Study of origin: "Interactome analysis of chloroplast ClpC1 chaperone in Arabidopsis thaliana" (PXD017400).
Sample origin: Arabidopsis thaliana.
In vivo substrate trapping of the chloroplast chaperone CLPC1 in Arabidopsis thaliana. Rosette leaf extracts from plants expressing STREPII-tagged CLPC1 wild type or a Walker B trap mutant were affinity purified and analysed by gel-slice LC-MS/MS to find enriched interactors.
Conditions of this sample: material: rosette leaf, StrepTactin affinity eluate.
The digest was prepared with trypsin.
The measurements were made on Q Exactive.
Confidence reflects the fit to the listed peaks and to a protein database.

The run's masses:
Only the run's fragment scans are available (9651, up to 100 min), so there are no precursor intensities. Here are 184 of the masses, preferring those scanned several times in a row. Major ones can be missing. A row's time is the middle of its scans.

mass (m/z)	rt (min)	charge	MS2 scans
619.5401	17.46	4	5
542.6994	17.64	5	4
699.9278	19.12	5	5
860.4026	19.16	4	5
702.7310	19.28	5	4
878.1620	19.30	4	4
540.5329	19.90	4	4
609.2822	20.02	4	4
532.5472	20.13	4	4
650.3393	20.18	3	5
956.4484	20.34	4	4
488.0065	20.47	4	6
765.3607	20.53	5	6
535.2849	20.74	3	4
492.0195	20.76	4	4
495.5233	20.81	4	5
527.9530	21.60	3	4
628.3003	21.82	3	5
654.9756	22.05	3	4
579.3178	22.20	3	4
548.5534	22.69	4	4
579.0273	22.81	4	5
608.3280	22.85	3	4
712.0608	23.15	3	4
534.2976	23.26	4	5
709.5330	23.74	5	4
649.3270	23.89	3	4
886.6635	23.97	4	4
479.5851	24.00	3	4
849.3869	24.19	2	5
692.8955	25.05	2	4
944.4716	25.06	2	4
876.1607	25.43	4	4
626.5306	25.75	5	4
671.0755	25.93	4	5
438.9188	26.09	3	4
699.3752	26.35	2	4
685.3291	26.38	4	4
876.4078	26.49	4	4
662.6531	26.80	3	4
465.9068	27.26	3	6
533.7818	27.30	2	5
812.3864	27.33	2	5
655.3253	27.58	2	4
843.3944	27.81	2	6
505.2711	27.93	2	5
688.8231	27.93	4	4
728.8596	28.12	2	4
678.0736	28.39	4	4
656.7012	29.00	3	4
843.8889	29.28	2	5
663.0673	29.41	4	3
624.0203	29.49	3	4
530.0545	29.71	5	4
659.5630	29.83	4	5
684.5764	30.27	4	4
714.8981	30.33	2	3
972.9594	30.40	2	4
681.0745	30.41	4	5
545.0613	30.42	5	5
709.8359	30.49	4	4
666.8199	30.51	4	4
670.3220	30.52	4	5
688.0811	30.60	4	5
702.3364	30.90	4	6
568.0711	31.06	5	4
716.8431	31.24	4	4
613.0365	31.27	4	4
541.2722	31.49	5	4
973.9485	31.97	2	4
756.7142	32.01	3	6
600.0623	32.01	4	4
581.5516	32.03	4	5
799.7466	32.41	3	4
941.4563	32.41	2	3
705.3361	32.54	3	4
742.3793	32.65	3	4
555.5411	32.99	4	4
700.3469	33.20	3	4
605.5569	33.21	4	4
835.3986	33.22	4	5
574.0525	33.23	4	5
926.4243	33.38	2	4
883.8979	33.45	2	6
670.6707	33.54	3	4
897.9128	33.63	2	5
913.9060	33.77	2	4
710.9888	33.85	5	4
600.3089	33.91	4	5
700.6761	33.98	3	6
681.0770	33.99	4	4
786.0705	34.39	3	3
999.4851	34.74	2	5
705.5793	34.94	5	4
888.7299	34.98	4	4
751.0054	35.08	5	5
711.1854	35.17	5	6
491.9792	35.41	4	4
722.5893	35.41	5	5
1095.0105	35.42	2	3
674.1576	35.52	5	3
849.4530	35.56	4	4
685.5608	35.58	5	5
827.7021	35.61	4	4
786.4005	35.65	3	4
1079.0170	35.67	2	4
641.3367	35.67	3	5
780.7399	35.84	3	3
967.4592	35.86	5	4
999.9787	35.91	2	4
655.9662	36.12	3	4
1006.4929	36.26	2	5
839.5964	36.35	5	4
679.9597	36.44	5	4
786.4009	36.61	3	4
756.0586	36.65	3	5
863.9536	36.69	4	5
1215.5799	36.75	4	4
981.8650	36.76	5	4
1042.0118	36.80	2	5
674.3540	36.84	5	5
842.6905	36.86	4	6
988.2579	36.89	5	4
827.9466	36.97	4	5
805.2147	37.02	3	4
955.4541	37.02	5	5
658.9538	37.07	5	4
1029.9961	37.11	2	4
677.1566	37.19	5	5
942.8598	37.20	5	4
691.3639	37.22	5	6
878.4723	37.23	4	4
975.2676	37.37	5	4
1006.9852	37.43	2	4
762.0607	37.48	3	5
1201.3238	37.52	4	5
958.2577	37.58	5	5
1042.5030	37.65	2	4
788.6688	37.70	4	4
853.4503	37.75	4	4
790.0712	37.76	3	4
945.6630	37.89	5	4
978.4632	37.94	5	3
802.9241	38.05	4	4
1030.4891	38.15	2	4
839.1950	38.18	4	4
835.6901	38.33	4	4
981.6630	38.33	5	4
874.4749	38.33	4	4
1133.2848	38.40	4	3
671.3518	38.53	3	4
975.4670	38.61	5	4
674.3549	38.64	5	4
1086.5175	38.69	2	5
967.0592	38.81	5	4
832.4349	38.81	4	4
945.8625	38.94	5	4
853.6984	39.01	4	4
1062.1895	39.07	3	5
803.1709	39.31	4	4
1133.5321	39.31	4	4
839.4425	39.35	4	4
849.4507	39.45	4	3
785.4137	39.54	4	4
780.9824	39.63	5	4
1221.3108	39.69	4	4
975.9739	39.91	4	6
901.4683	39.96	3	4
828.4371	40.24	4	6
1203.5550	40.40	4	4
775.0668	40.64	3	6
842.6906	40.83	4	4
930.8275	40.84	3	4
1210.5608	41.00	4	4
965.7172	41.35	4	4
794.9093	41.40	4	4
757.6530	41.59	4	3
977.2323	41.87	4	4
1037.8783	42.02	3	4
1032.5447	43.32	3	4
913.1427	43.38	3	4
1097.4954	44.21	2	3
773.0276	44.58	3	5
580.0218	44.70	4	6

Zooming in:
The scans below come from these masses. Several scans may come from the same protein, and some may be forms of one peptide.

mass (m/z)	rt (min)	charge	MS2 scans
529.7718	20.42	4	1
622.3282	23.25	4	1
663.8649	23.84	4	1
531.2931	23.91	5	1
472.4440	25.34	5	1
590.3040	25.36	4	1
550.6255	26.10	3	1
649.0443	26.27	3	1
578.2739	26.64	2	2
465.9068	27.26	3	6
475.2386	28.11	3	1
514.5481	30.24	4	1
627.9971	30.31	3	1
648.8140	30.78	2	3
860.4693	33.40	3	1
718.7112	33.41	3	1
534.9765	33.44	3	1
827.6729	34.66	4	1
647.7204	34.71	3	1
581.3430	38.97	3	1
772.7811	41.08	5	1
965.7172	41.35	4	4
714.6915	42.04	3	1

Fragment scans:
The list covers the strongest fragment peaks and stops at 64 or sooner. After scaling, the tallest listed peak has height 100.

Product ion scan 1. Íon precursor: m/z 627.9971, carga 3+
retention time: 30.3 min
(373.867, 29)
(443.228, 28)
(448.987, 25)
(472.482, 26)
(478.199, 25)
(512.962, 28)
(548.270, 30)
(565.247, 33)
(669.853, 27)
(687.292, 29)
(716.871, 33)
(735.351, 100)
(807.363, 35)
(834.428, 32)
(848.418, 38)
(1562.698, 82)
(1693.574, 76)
Fragment assignments: y4 478.199 | y5 +S 565.247 | y7 +GL 735.351 | y8 +I 848.418 | y15²⁺ 834.428
Likeliest peptide: ITYDLSKNVIGLSGNKC[+57.0215] [fairly confident]
Source protein: Protein ASPARTIC PROTEASE IN GUARD CELL 1 (ASPG1, Q9LS40)

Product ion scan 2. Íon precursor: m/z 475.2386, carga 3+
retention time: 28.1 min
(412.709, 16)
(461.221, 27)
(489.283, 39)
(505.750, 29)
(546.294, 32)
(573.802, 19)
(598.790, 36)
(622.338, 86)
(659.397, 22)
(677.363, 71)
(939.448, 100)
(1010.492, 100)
Fragment assignments: y4 489.283 | y6 +ST 677.363 | y7²⁺ +F 412.709 | y8 +S[+27.9949] 939.448 | y9 +A 1010.492 | y9²⁺ 505.750 | y10²⁺ +W 598.790 | y8-H2O²⁺ 461.221
Likeliest peptide: LNWAS[+27.9949]FSTGEKR [leaning]
Source protein: Polyadenylate-binding protein RBP47A (RBP47A, F4I3B3) (or a close relative), if the peptide is right

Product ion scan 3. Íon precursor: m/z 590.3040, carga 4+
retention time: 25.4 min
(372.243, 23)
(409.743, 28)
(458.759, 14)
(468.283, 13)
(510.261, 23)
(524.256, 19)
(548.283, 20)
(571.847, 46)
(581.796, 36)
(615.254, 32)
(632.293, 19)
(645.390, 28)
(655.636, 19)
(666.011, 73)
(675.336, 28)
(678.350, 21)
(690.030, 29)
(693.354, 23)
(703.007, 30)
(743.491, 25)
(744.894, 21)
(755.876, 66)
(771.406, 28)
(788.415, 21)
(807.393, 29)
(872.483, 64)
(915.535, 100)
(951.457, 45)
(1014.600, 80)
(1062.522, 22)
Fragment assignments: y6 743.491 | y6²⁺ 372.243 | y8 +GD 915.535 | y9 +V 1014.600 | y10²⁺ +K 571.847 | y11²⁺ +F 645.390 | y15²⁺ 872.483 | y17³⁺ +HD 666.011 | b5 615.254
Likeliest peptide: YQAHDPDNQFKVGDVVRLEK [fairly confident]
Source protein: Small ribosomal subunit protein uS17c (RPS17, P16180)

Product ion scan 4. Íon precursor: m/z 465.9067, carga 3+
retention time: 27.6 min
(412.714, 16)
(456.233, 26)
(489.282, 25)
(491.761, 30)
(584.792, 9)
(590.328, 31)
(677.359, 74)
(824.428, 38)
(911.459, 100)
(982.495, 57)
Fragment assignments: y4 489.282 | y5 +T 590.328 | y6 +S 677.359 | y7 +F 824.428 | y7²⁺ 412.714 | y8 +S 911.459 | y8²⁺ 456.233 | y9 +A 982.495 | y10²⁺ +W 584.792
Likeliest peptide: LNWASFSTGEKR [leaning]; else INWASFSTGEKR [doubtful]
Source protein: Polyadenylate-binding protein RBP47A (RBP47A, F4I3B3) (or a close relative)

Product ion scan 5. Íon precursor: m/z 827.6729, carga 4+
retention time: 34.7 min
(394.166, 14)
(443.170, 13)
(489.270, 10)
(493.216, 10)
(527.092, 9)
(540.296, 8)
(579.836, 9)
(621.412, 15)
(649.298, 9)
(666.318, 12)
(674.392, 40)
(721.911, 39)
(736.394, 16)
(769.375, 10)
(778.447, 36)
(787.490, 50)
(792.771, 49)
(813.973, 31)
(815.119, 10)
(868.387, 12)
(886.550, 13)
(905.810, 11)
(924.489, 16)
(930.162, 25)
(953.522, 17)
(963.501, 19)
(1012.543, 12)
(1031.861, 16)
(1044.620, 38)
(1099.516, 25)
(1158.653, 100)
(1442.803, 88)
Fragment assignments: y4 489.270 | y6 +GK 674.392 | y7 +I 787.490 | y8 +V 886.550 | y10 +GT 1044.620 | y11 +N 1158.653 | y11²⁺ 579.836 | y14 +GNL 1442.803 | y14²⁺ 721.911 | y15²⁺ +I 778.447 | y16²⁺ +A 813.973 | b16-NH3²⁺ 868.387
Likeliest peptide: GC[+57.0215]GFVQFANRQSAEEAIGNLNGTVIGKNTVR [fairly confident]
Source protein: Polyadenylate-binding protein RBP47A (RBP47A, F4I3B3)

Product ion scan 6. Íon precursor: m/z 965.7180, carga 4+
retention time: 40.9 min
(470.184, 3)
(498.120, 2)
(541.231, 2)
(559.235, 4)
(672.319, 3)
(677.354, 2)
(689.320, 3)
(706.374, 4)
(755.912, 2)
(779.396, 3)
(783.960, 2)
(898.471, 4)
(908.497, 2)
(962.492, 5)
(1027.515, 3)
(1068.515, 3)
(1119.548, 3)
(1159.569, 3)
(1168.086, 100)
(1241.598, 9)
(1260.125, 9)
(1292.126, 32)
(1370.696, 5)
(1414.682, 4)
Fragment assignments: y6 677.354 | y15²⁺ 898.471 | y16²⁺ +Q 962.492 | y19²⁺ +NAE 1119.548 | y20²⁺ +P 1168.086 | y21²⁺ +M[+15.9949] 1241.598 | y22²⁺ +T 1292.126 | b6 559.235 | b7 +L 672.319 | y20-NH3²⁺ 1159.569 | y22-CH4SO²⁺ 1260.125 | b5-H2O 470.184 | b6-H2O 541.231
Likeliest peptide: SAAEEALQSFSGVTM[+15.9949]PNAEQPFRLNWASFSTGEKR [fairly confident]
Source protein: Polyadenylate-binding protein RBP47A (RBP47A, F4I3B3)

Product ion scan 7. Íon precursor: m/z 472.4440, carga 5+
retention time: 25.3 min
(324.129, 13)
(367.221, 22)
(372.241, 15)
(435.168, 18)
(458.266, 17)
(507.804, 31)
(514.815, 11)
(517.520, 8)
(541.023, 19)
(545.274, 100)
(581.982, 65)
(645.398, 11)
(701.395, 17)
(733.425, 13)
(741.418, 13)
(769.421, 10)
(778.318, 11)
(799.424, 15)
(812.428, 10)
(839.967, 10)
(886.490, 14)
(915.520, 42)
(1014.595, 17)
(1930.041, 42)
The same neutral mass as scan 3, at another charge and at about the same time. The peaks in common include that scan's y6²⁺, y8 and y9.
Fragment assignments: y6²⁺ 372.241 | y8 +GD 915.520 | y8²⁺ 458.266 | y9 +V 1014.595 | y9²⁺ 507.804 | y15³⁺ 581.982 | internal AHD 324.129
Likeliest peptide: YQAHDPDNQFKVGDVVRLEK [tentative]
Source protein: Small ribosomal subunit protein uS17c (RPS17, P16180), if the peptide is right

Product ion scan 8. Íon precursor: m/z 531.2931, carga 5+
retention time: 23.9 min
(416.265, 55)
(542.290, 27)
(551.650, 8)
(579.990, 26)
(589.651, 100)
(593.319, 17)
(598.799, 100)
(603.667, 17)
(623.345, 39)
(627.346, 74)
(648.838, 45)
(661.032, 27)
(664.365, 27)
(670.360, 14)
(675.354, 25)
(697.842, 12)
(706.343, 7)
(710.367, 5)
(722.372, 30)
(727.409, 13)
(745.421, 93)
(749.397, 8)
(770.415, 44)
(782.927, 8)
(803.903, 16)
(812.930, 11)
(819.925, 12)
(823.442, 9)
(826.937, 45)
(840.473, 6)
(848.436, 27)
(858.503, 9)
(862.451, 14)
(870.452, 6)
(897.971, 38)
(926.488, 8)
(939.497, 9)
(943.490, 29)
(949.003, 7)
Fragment assignments: y3 +QLR 416.265 | y6 +TID 745.421 | y7 +I 858.503 | b10 943.490 | b13²⁺ +PQQ 648.838 | b14²⁺ +D 706.343 | b16²⁺ +KV 819.925 | b17²⁺ +G 848.436 | b18²⁺ +V 897.971 | b20³⁺ +IT 670.360 | y5-NH3 627.346 | y6-H2O 727.409
Likeliest peptide: AAGVEKGSKDPQQDKVGVITIDQLR [fairly confident]
Source protein: Large ribosomal subunit protein uL11c (RPL11, Q9MAP3)

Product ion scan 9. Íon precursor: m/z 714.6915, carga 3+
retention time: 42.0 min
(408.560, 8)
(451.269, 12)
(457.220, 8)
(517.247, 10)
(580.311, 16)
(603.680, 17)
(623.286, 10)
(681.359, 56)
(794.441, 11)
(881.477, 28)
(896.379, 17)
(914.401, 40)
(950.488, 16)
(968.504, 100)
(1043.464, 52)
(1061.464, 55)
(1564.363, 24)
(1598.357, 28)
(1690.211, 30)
Fragment assignments: y3 +LYR 451.269 | y4 +E 580.311 | y5 +T 681.359 | y6 +L 794.441 | y7 +S 881.477 | y8 +S 968.504 | b8 914.401 | b9 +F 1061.464 | y8-H2O 950.488 | b9-H2O 1043.464
Likeliest peptide: FVNHVDDSFISSLTELYR [fairly confident]
Source protein: At3g01660 (At3g01660, Q9SS89)

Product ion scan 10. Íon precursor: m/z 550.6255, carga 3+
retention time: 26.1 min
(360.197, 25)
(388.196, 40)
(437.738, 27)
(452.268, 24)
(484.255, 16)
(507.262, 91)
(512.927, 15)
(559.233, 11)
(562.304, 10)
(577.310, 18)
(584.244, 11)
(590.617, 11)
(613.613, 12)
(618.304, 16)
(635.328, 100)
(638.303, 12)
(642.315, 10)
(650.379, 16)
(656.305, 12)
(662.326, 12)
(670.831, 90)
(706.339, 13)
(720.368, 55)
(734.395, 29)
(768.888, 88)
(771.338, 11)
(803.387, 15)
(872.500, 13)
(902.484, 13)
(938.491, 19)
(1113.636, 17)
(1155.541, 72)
Fragment assignments: y3 +ANR 360.197 | y4 +F 507.262 | y5 +Q 635.328 | y6 +V 734.395 | y8 +GF 938.491 | y10 +GC[+57.0215] 1155.541 | y11²⁺ +K 642.315 | y12²⁺ +G 670.831 | y13²⁺ +V 720.368 | y14²⁺ +P 768.888 | y14³⁺ 512.927 | y5-NH3 618.304 | y12-NH3²⁺ 662.326
Likeliest peptide: IPVGKGC[+57.0215]GFVQFANR [confident]
Source protein: Polyadenylate-binding protein RBP47A (RBP47A, F4I3B3)

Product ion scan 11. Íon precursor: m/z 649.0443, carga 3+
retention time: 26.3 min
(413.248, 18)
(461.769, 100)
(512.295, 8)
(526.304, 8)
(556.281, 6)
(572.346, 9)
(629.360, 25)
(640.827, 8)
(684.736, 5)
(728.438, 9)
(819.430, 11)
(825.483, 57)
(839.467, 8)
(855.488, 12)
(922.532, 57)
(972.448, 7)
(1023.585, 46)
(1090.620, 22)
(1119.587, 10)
Fragment assignments: y6 572.346 | y7 +G 629.360 | y8 +V 728.438 | y9 +P 825.483 | y9²⁺ 413.248 | y10 +P 922.532 | y10²⁺ 461.769 | y12 +PA 1090.620 | b9 855.488 | b11 +PA 1023.585 | b11²⁺ 512.295
Likeliest peptide: LALEAGKATPAPPVGPALGSK [fairly confident]
Source protein: Large ribosomal subunit protein uL11c (RPL11, Q9MAP3)

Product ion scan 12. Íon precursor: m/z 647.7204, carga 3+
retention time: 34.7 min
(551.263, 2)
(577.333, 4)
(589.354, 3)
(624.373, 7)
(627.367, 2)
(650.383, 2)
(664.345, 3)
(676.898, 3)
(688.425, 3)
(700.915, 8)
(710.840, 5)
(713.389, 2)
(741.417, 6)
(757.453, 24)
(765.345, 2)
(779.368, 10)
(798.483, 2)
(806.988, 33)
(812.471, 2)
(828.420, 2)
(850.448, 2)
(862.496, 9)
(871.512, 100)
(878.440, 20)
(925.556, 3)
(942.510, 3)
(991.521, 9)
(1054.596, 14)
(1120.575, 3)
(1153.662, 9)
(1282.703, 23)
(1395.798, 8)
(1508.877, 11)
Fragment assignments: y5 589.354 | y6 +V 688.425 | y11²⁺ 650.383 | y12²⁺ +T 700.915 | y13²⁺ +I 757.453 | y14²⁺ +V 806.988 | y15²⁺ +E 871.512 | b11²⁺ 627.367 | b12²⁺ +V 676.898 | b13²⁺ +E 741.417 | y14-NH3²⁺ 798.483 | y15-H2O²⁺ 862.496 | b6-H2O 624.373
Likeliest peptide: AKEVITNRDILVELLSK [confident]
Source protein: ATP-dependent Clp protease proteolytic subunit-related protein 3, chloroplastic (CLPR3, Q8L770)

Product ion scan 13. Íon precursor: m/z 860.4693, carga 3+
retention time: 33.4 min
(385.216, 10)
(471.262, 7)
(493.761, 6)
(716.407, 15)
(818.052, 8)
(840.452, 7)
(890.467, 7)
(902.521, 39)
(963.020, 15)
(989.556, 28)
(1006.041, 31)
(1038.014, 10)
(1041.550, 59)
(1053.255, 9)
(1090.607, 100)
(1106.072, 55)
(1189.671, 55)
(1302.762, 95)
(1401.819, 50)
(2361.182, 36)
Fragment assignments: y8 902.521 | y9 +S 989.556 | y10 +T 1090.607 | y11 +V 1189.671 | y12 +L 1302.762 | y13 +V 1401.819 | y19²⁺ 1006.041 | y20²⁺ +A 1041.550 | y21²⁺ +E 1106.072
Likeliest peptide: LAALEASGSTNYVLVTSPAVGKFQR [fairly confident]
Source protein: AT3g56130/F18O21_90 (BLP3, Q93W03)

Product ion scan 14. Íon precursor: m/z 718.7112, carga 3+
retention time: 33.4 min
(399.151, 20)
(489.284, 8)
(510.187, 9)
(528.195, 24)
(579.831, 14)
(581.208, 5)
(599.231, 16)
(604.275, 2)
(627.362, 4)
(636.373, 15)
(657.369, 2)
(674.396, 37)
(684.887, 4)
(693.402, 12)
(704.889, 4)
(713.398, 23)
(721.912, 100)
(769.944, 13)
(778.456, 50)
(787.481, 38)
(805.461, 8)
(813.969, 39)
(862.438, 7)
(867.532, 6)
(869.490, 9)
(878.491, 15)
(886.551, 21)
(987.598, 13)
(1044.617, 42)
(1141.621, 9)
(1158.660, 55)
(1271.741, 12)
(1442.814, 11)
Relative to scan 5, the neutral mass is about 1153.55 Da lighter. Shared peaks include scan 5's y8, y10, y11, y11²⁺, y14, y14²⁺, y15²⁺ and y16²⁺.
Fragment assignments: y4 489.284 | y6 +GK 674.396 | y7 +I 787.481 | y8 +V 886.551 | y9 +T 987.598 | y10 +G 1044.617 | y11 +N 1158.660 | y11²⁺ 579.831 | y12 +L 1271.741 | y12²⁺ 636.373 | y13²⁺ +N 693.402 | y14 +G 1442.814 | y14²⁺ 721.912 | y15²⁺ +I 778.456 | y16²⁺ +A 813.969 | y17²⁺ +E 878.491 | b4 399.151 | b5 +E 528.195 | b6 +A 599.231 | y6-NH3 657.369 | y11-NH3 1141.621 | y12-H2O²⁺ 627.362 | y13-NH3²⁺ 684.887 | y14-NH3²⁺ 713.398 | y15-NH3²⁺ 769.944 | y16-NH3²⁺ 805.461 | y17-H2O²⁺ 869.490 | b5-H2O 510.187
Likeliest peptide: [-17.0265]-QSAEEAIGNLNGTVIGKNTVR [confident]
Source protein: Polyadenylate-binding protein RBP47A (RBP47A, F4I3B3)

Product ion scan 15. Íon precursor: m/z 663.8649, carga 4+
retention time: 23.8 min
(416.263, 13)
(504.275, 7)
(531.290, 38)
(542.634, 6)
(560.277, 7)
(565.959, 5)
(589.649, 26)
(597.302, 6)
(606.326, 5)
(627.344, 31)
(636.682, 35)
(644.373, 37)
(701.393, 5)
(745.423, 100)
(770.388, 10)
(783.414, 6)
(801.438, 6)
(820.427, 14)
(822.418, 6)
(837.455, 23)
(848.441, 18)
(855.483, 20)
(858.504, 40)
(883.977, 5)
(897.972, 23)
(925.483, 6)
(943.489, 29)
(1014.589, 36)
Same neutral mass as scan 8, at another charge and at about the same time. The peaks in common include scan 8's b10, b17²⁺, b18²⁺, y3, y6 and y7.
Fragment assignments: y3 +QLR 416.263 | y4 +D 531.290 | y5 +I 644.373 | y6 +T 745.423 | y7 +I 858.504 | y9 +GV 1014.589 | y15²⁺ 855.483 | y23³⁺ 837.455 | b10 943.489 | b15²⁺ 770.388 | b17²⁺ +VG 848.441 | b17³⁺ 565.959 | b18²⁺ +V 897.972 | b19³⁺ +I 636.682 | y5-NH3 627.344 | b10-H2O 925.483 | internal PQQDK 597.302
Likeliest peptide: AAGVEKGSKDPQQDKVGVITIDQLR [fairly confident]
Source protein: Large ribosomal subunit protein uL11c (RPL11, Q9MAP3)

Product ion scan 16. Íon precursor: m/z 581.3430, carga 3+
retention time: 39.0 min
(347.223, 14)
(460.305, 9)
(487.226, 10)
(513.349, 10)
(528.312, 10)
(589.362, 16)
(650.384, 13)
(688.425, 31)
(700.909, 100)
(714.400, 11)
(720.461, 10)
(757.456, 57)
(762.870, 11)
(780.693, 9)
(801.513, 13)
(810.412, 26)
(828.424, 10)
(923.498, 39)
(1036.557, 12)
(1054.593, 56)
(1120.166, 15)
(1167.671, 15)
Against scan 12, the neutral mass is about 199.13 Da lighter. Recurring here: that scan's y5, y6, y11²⁺, y12²⁺ and y13²⁺.
Fragment assignments: y3 +LSK 347.223 | y4 +L 460.305 | y5 +E 589.362 | y6 +V 688.425 | y7 +L 801.513 | y11²⁺ 650.384 | y12²⁺ +T 700.909 | y13²⁺ +I 757.456 | b7 828.424 | b9 +IL 1054.593 | b7-H2O 810.412 | b8-H2O 923.498 | internal TNRD 487.226
Likeliest peptide: EVITNRDILVELLSK [confident]
Source protein: ATP-dependent Clp protease proteolytic subunit-related protein 3, chloroplastic (CLPR3, Q8L770)

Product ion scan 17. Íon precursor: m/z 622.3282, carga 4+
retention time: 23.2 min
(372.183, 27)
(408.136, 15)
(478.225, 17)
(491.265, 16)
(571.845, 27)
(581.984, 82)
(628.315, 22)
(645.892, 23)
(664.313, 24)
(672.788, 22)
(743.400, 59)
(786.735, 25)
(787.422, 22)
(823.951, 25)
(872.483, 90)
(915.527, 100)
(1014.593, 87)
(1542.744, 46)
Against scan 3, this peptide measures about 128.10 Da heavier. The peaks in common include scan 3's y8, y9, y10²⁺ and y15²⁺.
Fragment assignments: y8 915.527 | y9 +V 1014.593 | y10²⁺ +K 571.845 | y14²⁺ 823.951 | y15²⁺ +P 872.483 | y15³⁺ 581.984 | y20³⁺ 786.735 | b4 491.265 | b5 +H 628.315 | b6²⁺ +D 372.183 | b8²⁺ +PD 478.225
Likeliest peptide: KYQAHDPDNQFKVGDVVRLEK [fairly confident]
Source protein: Small ribosomal subunit protein uS17c (RPS17, P16180)

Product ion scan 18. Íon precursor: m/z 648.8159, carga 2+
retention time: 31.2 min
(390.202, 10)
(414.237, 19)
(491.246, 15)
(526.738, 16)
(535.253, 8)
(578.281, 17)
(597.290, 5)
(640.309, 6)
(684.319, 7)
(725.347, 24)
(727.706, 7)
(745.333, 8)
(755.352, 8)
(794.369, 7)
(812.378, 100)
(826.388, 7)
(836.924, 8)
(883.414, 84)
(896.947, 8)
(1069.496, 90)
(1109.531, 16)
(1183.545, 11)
Fragment assignments: y3 +GE[+57.0215]K 390.202 | y4 +T 491.246 | y5 +S 578.281 | y6 +F 725.347 | y7 +S 812.378 | y8 +A 883.414 | y9 +W 1069.496 | y9²⁺ 535.253 | y10 +N 1183.545 | y7-H2O 794.369 | y9-NH3²⁺ 526.738 | p-NH3²⁺ 640.309
Likeliest peptide: LNWASFSTGE[+57.0215]K [tentative]; else LNWASFSTGEK[+57.0215] [doubtful]
Source protein: Polyadenylate-binding protein RBP47A (RBP47A, F4I3B3) (or a close relative), if the peptide is right

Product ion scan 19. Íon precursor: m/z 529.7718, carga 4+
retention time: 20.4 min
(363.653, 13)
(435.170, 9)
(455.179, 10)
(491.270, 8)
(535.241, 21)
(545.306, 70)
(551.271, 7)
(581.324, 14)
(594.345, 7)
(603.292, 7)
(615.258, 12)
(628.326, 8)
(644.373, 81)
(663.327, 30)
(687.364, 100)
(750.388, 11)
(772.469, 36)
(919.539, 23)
Against scan 17, this peptide measures about 370.23 Da lighter. The peaks in common include that scan's b5. Shifted by that mass, divided by the ion's charge: that scan's y8 to 545.306 (y5 here), y9 to 644.373 (y6 here), y15²⁺ to 687.364 (y12²⁺ here), y20³⁺ to 663.327 (y17³⁺ here).
Fragment assignments: y5 545.306 | y6 +V 644.373 | y7 +K 772.469 | y8 +F 919.539 | y10²⁺ +NQ 581.324 | y12²⁺ +PD 687.364 | y17³⁺ 663.327 | b5 628.326 | b9²⁺ 535.241
Likeliest peptide: KYQAHDPDNQFKVGDVVR [confident]
Source protein: Small ribosomal subunit protein uS17c (RPS17, P16180)

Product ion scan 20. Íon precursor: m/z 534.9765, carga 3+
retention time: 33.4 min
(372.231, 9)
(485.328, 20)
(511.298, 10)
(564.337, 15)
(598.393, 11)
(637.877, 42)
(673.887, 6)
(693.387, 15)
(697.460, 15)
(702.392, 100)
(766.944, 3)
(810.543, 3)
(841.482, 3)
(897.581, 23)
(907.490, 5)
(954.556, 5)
Fragment assignments: y5²⁺ 372.231 | y9²⁺ 564.337 | y10²⁺ +F 637.877 | y11²⁺ +E 702.392 | y12³⁺ +K 511.298 | y6-NH3 841.482 | y7-NH3 954.556 | y11-H2O²⁺ 693.387
Likeliest peptide: AKEFGVIDRILWR [fairly confident]
Source protein: ATP-dependent Clp protease proteolytic subunit-related protein 3, chloroplastic (CLPR3, Q8L770)

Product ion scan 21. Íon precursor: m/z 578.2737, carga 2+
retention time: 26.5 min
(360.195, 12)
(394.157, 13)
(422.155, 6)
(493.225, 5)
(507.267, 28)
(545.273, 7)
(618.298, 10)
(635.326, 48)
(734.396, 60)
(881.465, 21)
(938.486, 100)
Against scan 10, the neutral mass is about 494.32 Da lighter. Shared peaks include that scan's y4, y5, y6 and y8.
Fragment assignments: y4 507.267 | y5 +Q 635.326 | y6 +V 734.396 | y7 +F 881.465 | y8 +G 938.486 | y5-NH3 618.298
Likeliest peptide: GC[+57.0215]GFVQFANR [confident]
Source protein: Polyadenylate-binding protein RBP47A (RBP47A, F4I3B3)

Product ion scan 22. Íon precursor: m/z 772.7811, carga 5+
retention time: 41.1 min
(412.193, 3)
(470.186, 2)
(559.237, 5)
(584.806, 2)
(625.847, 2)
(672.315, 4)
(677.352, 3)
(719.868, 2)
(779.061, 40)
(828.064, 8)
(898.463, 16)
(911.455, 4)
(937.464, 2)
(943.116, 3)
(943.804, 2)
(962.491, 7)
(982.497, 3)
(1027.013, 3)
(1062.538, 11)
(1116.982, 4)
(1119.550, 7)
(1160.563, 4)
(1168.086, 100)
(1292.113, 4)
Same neutral mass as scan 6, in a different charge state and at about the same time. Shared peaks include scan 6's b6, b7, y6, y15²⁺, y16²⁺, y19²⁺, y20²⁺ and y22²⁺.
Fragment assignments: y6 677.352 | y8 +SF 911.455 | y9 +A 982.497 | y15²⁺ 898.463 | y16²⁺ +Q 962.491 | y17²⁺ +E 1027.013 | y18²⁺ +A 1062.538 | y19²⁺ +N 1119.550 | y20²⁺ +P 1168.086 | y20³⁺ 779.061 | y21³⁺ +M[+15.9949] 828.064 | y22²⁺ +T 1292.113 | b6 559.237 | b7 +L 672.315 | b5-H2O 470.186
Likeliest peptide: SAAEEALQSFSGVTM[+15.9949]PNAEQPFRLNWASFSTGEKR [fairly confident]
Source protein: Polyadenylate-binding protein RBP47A (RBP47A, F4I3B3)

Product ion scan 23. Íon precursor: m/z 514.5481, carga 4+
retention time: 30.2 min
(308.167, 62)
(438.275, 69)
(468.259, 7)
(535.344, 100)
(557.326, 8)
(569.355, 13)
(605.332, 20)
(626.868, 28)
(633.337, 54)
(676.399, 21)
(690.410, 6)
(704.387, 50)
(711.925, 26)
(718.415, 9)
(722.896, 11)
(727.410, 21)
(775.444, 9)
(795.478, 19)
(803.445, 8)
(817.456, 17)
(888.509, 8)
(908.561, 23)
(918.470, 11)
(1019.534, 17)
Fragment assignments: y4 438.275 | y7 +FLP 795.478 | y8 +I 908.561 | y10²⁺ +TK 569.355 | y11²⁺ +D 626.868 | y12²⁺ +V 676.399 | y13²⁺ +A 711.925 | b3 +VHA 308.167 | b6 +PEV 633.337 | b8 +AV 803.445 | b9 +D 918.470 | b10 +T 1019.534 | b13²⁺ +KIF 704.387 | y15-NH3²⁺ 817.456 | a8 775.444
Likeliest peptide: VHAPEVAVDTKIFLPPPPK [confident]
Source protein: V-type proton ATPase subunit E1 (VHA-E1, Q39258)

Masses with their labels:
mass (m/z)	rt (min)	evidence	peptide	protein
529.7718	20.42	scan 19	KYQAHDPDNQFKVGDVVR	RPS17
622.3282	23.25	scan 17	KYQAHDPDNQFKVGDVVRLEK	RPS17
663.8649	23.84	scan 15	AAGVEKGSKDPQQDKVGVITIDQLR	RPL11
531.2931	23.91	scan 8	AAGVEKGSKDPQQDKVGVITIDQLR	RPL11
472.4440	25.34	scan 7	YQAHDPDNQFKVGDVVRLEK (uncertain)	RPS17, if the peptide is right
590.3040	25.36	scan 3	YQAHDPDNQFKVGDVVRLEK	RPS17
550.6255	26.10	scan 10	IPVGKGC[+57.0215]GFVQFANR	RBP47A
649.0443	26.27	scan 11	LALEAGKATPAPPVGPALGSK	RPL11
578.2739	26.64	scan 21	GC[+57.0215]GFVQFANR	RBP47A
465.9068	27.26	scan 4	LNWASFSTGEKR (I or L uncertain)	RBP47A (or a close relative)
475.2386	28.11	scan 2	LNWAS[+27.9949]FSTGEKR (uncertain)	RBP47A (or a close relative), if the peptide is right
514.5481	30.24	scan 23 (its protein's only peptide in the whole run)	VHAPEVAVDTKIFLPPPPK	VHA-E1 (rests on one peptide)
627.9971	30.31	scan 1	ITYDLSKNVIGLSGNKC[+57.0215]	ASPG1
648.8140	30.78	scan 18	LNWASFSTGE[+57.0215]K (uncertain)	RBP47A (or a close relative), if the peptide is right
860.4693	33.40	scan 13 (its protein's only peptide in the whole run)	LAALEASGSTNYVLVTSPAVGKFQR	BLP3 (rests on one peptide)
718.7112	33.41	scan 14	[-17.0265]-QSAEEAIGNLNGTVIGKNTVR	RBP47A
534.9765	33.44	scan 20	AKEFGVIDRILWR	CLPR3
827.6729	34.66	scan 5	GC[+57.0215]GFVQFANRQSAEEAIGNLNGTVIGKNTVR	RBP47A
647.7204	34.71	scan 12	AKEVITNRDILVELLSK	CLPR3
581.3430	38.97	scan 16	EVITNRDILVELLSK	CLPR3
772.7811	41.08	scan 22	SAAEEALQSFSGVTM[+15.9949]PNAEQPFRLNWASFSTGEKR	RBP47A
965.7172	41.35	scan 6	SAAEEALQSFSGVTM[+15.9949]PNAEQPFRLNWASFSTGEKR	RBP47A
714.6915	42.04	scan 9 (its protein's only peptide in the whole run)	FVNHVDDSFISSLTELYR	At3g01660 (Q9SS89) (rests on one peptide)

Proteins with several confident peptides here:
- Scans 3, 17 and 19: 3 peptides of Small ribosomal subunit protein uS17c (RPS17, P16180). These scans cover residues 88-108 of its 149 residues. Scan 7 may belong here too.
- Scans 4, 5, 6, 10, 14, 21 and 22: 6 peptides of Polyadenylate-binding protein RBP47A (RBP47A, F4I3B3). These scans cover residues 171-205 and 358-393 of its 445 residues. 1 of the peptides could also come from a close relative. Scans 2 and 18 may belong here too.
- Scans 8, 11 and 15: 2 peptides of Large ribosomal subunit protein uL11c (RPL11, Q9MAP3). These scans cover residues 80-100 and 151-175 of its 222 residues.
- Scans 12, 16 and 20: 3 peptides of ATP-dependent Clp protease proteolytic subunit-related protein 3, chloroplastic (CLPR3, Q8L770). These scans cover residues 253-269 and 293-305 of its 330 residues.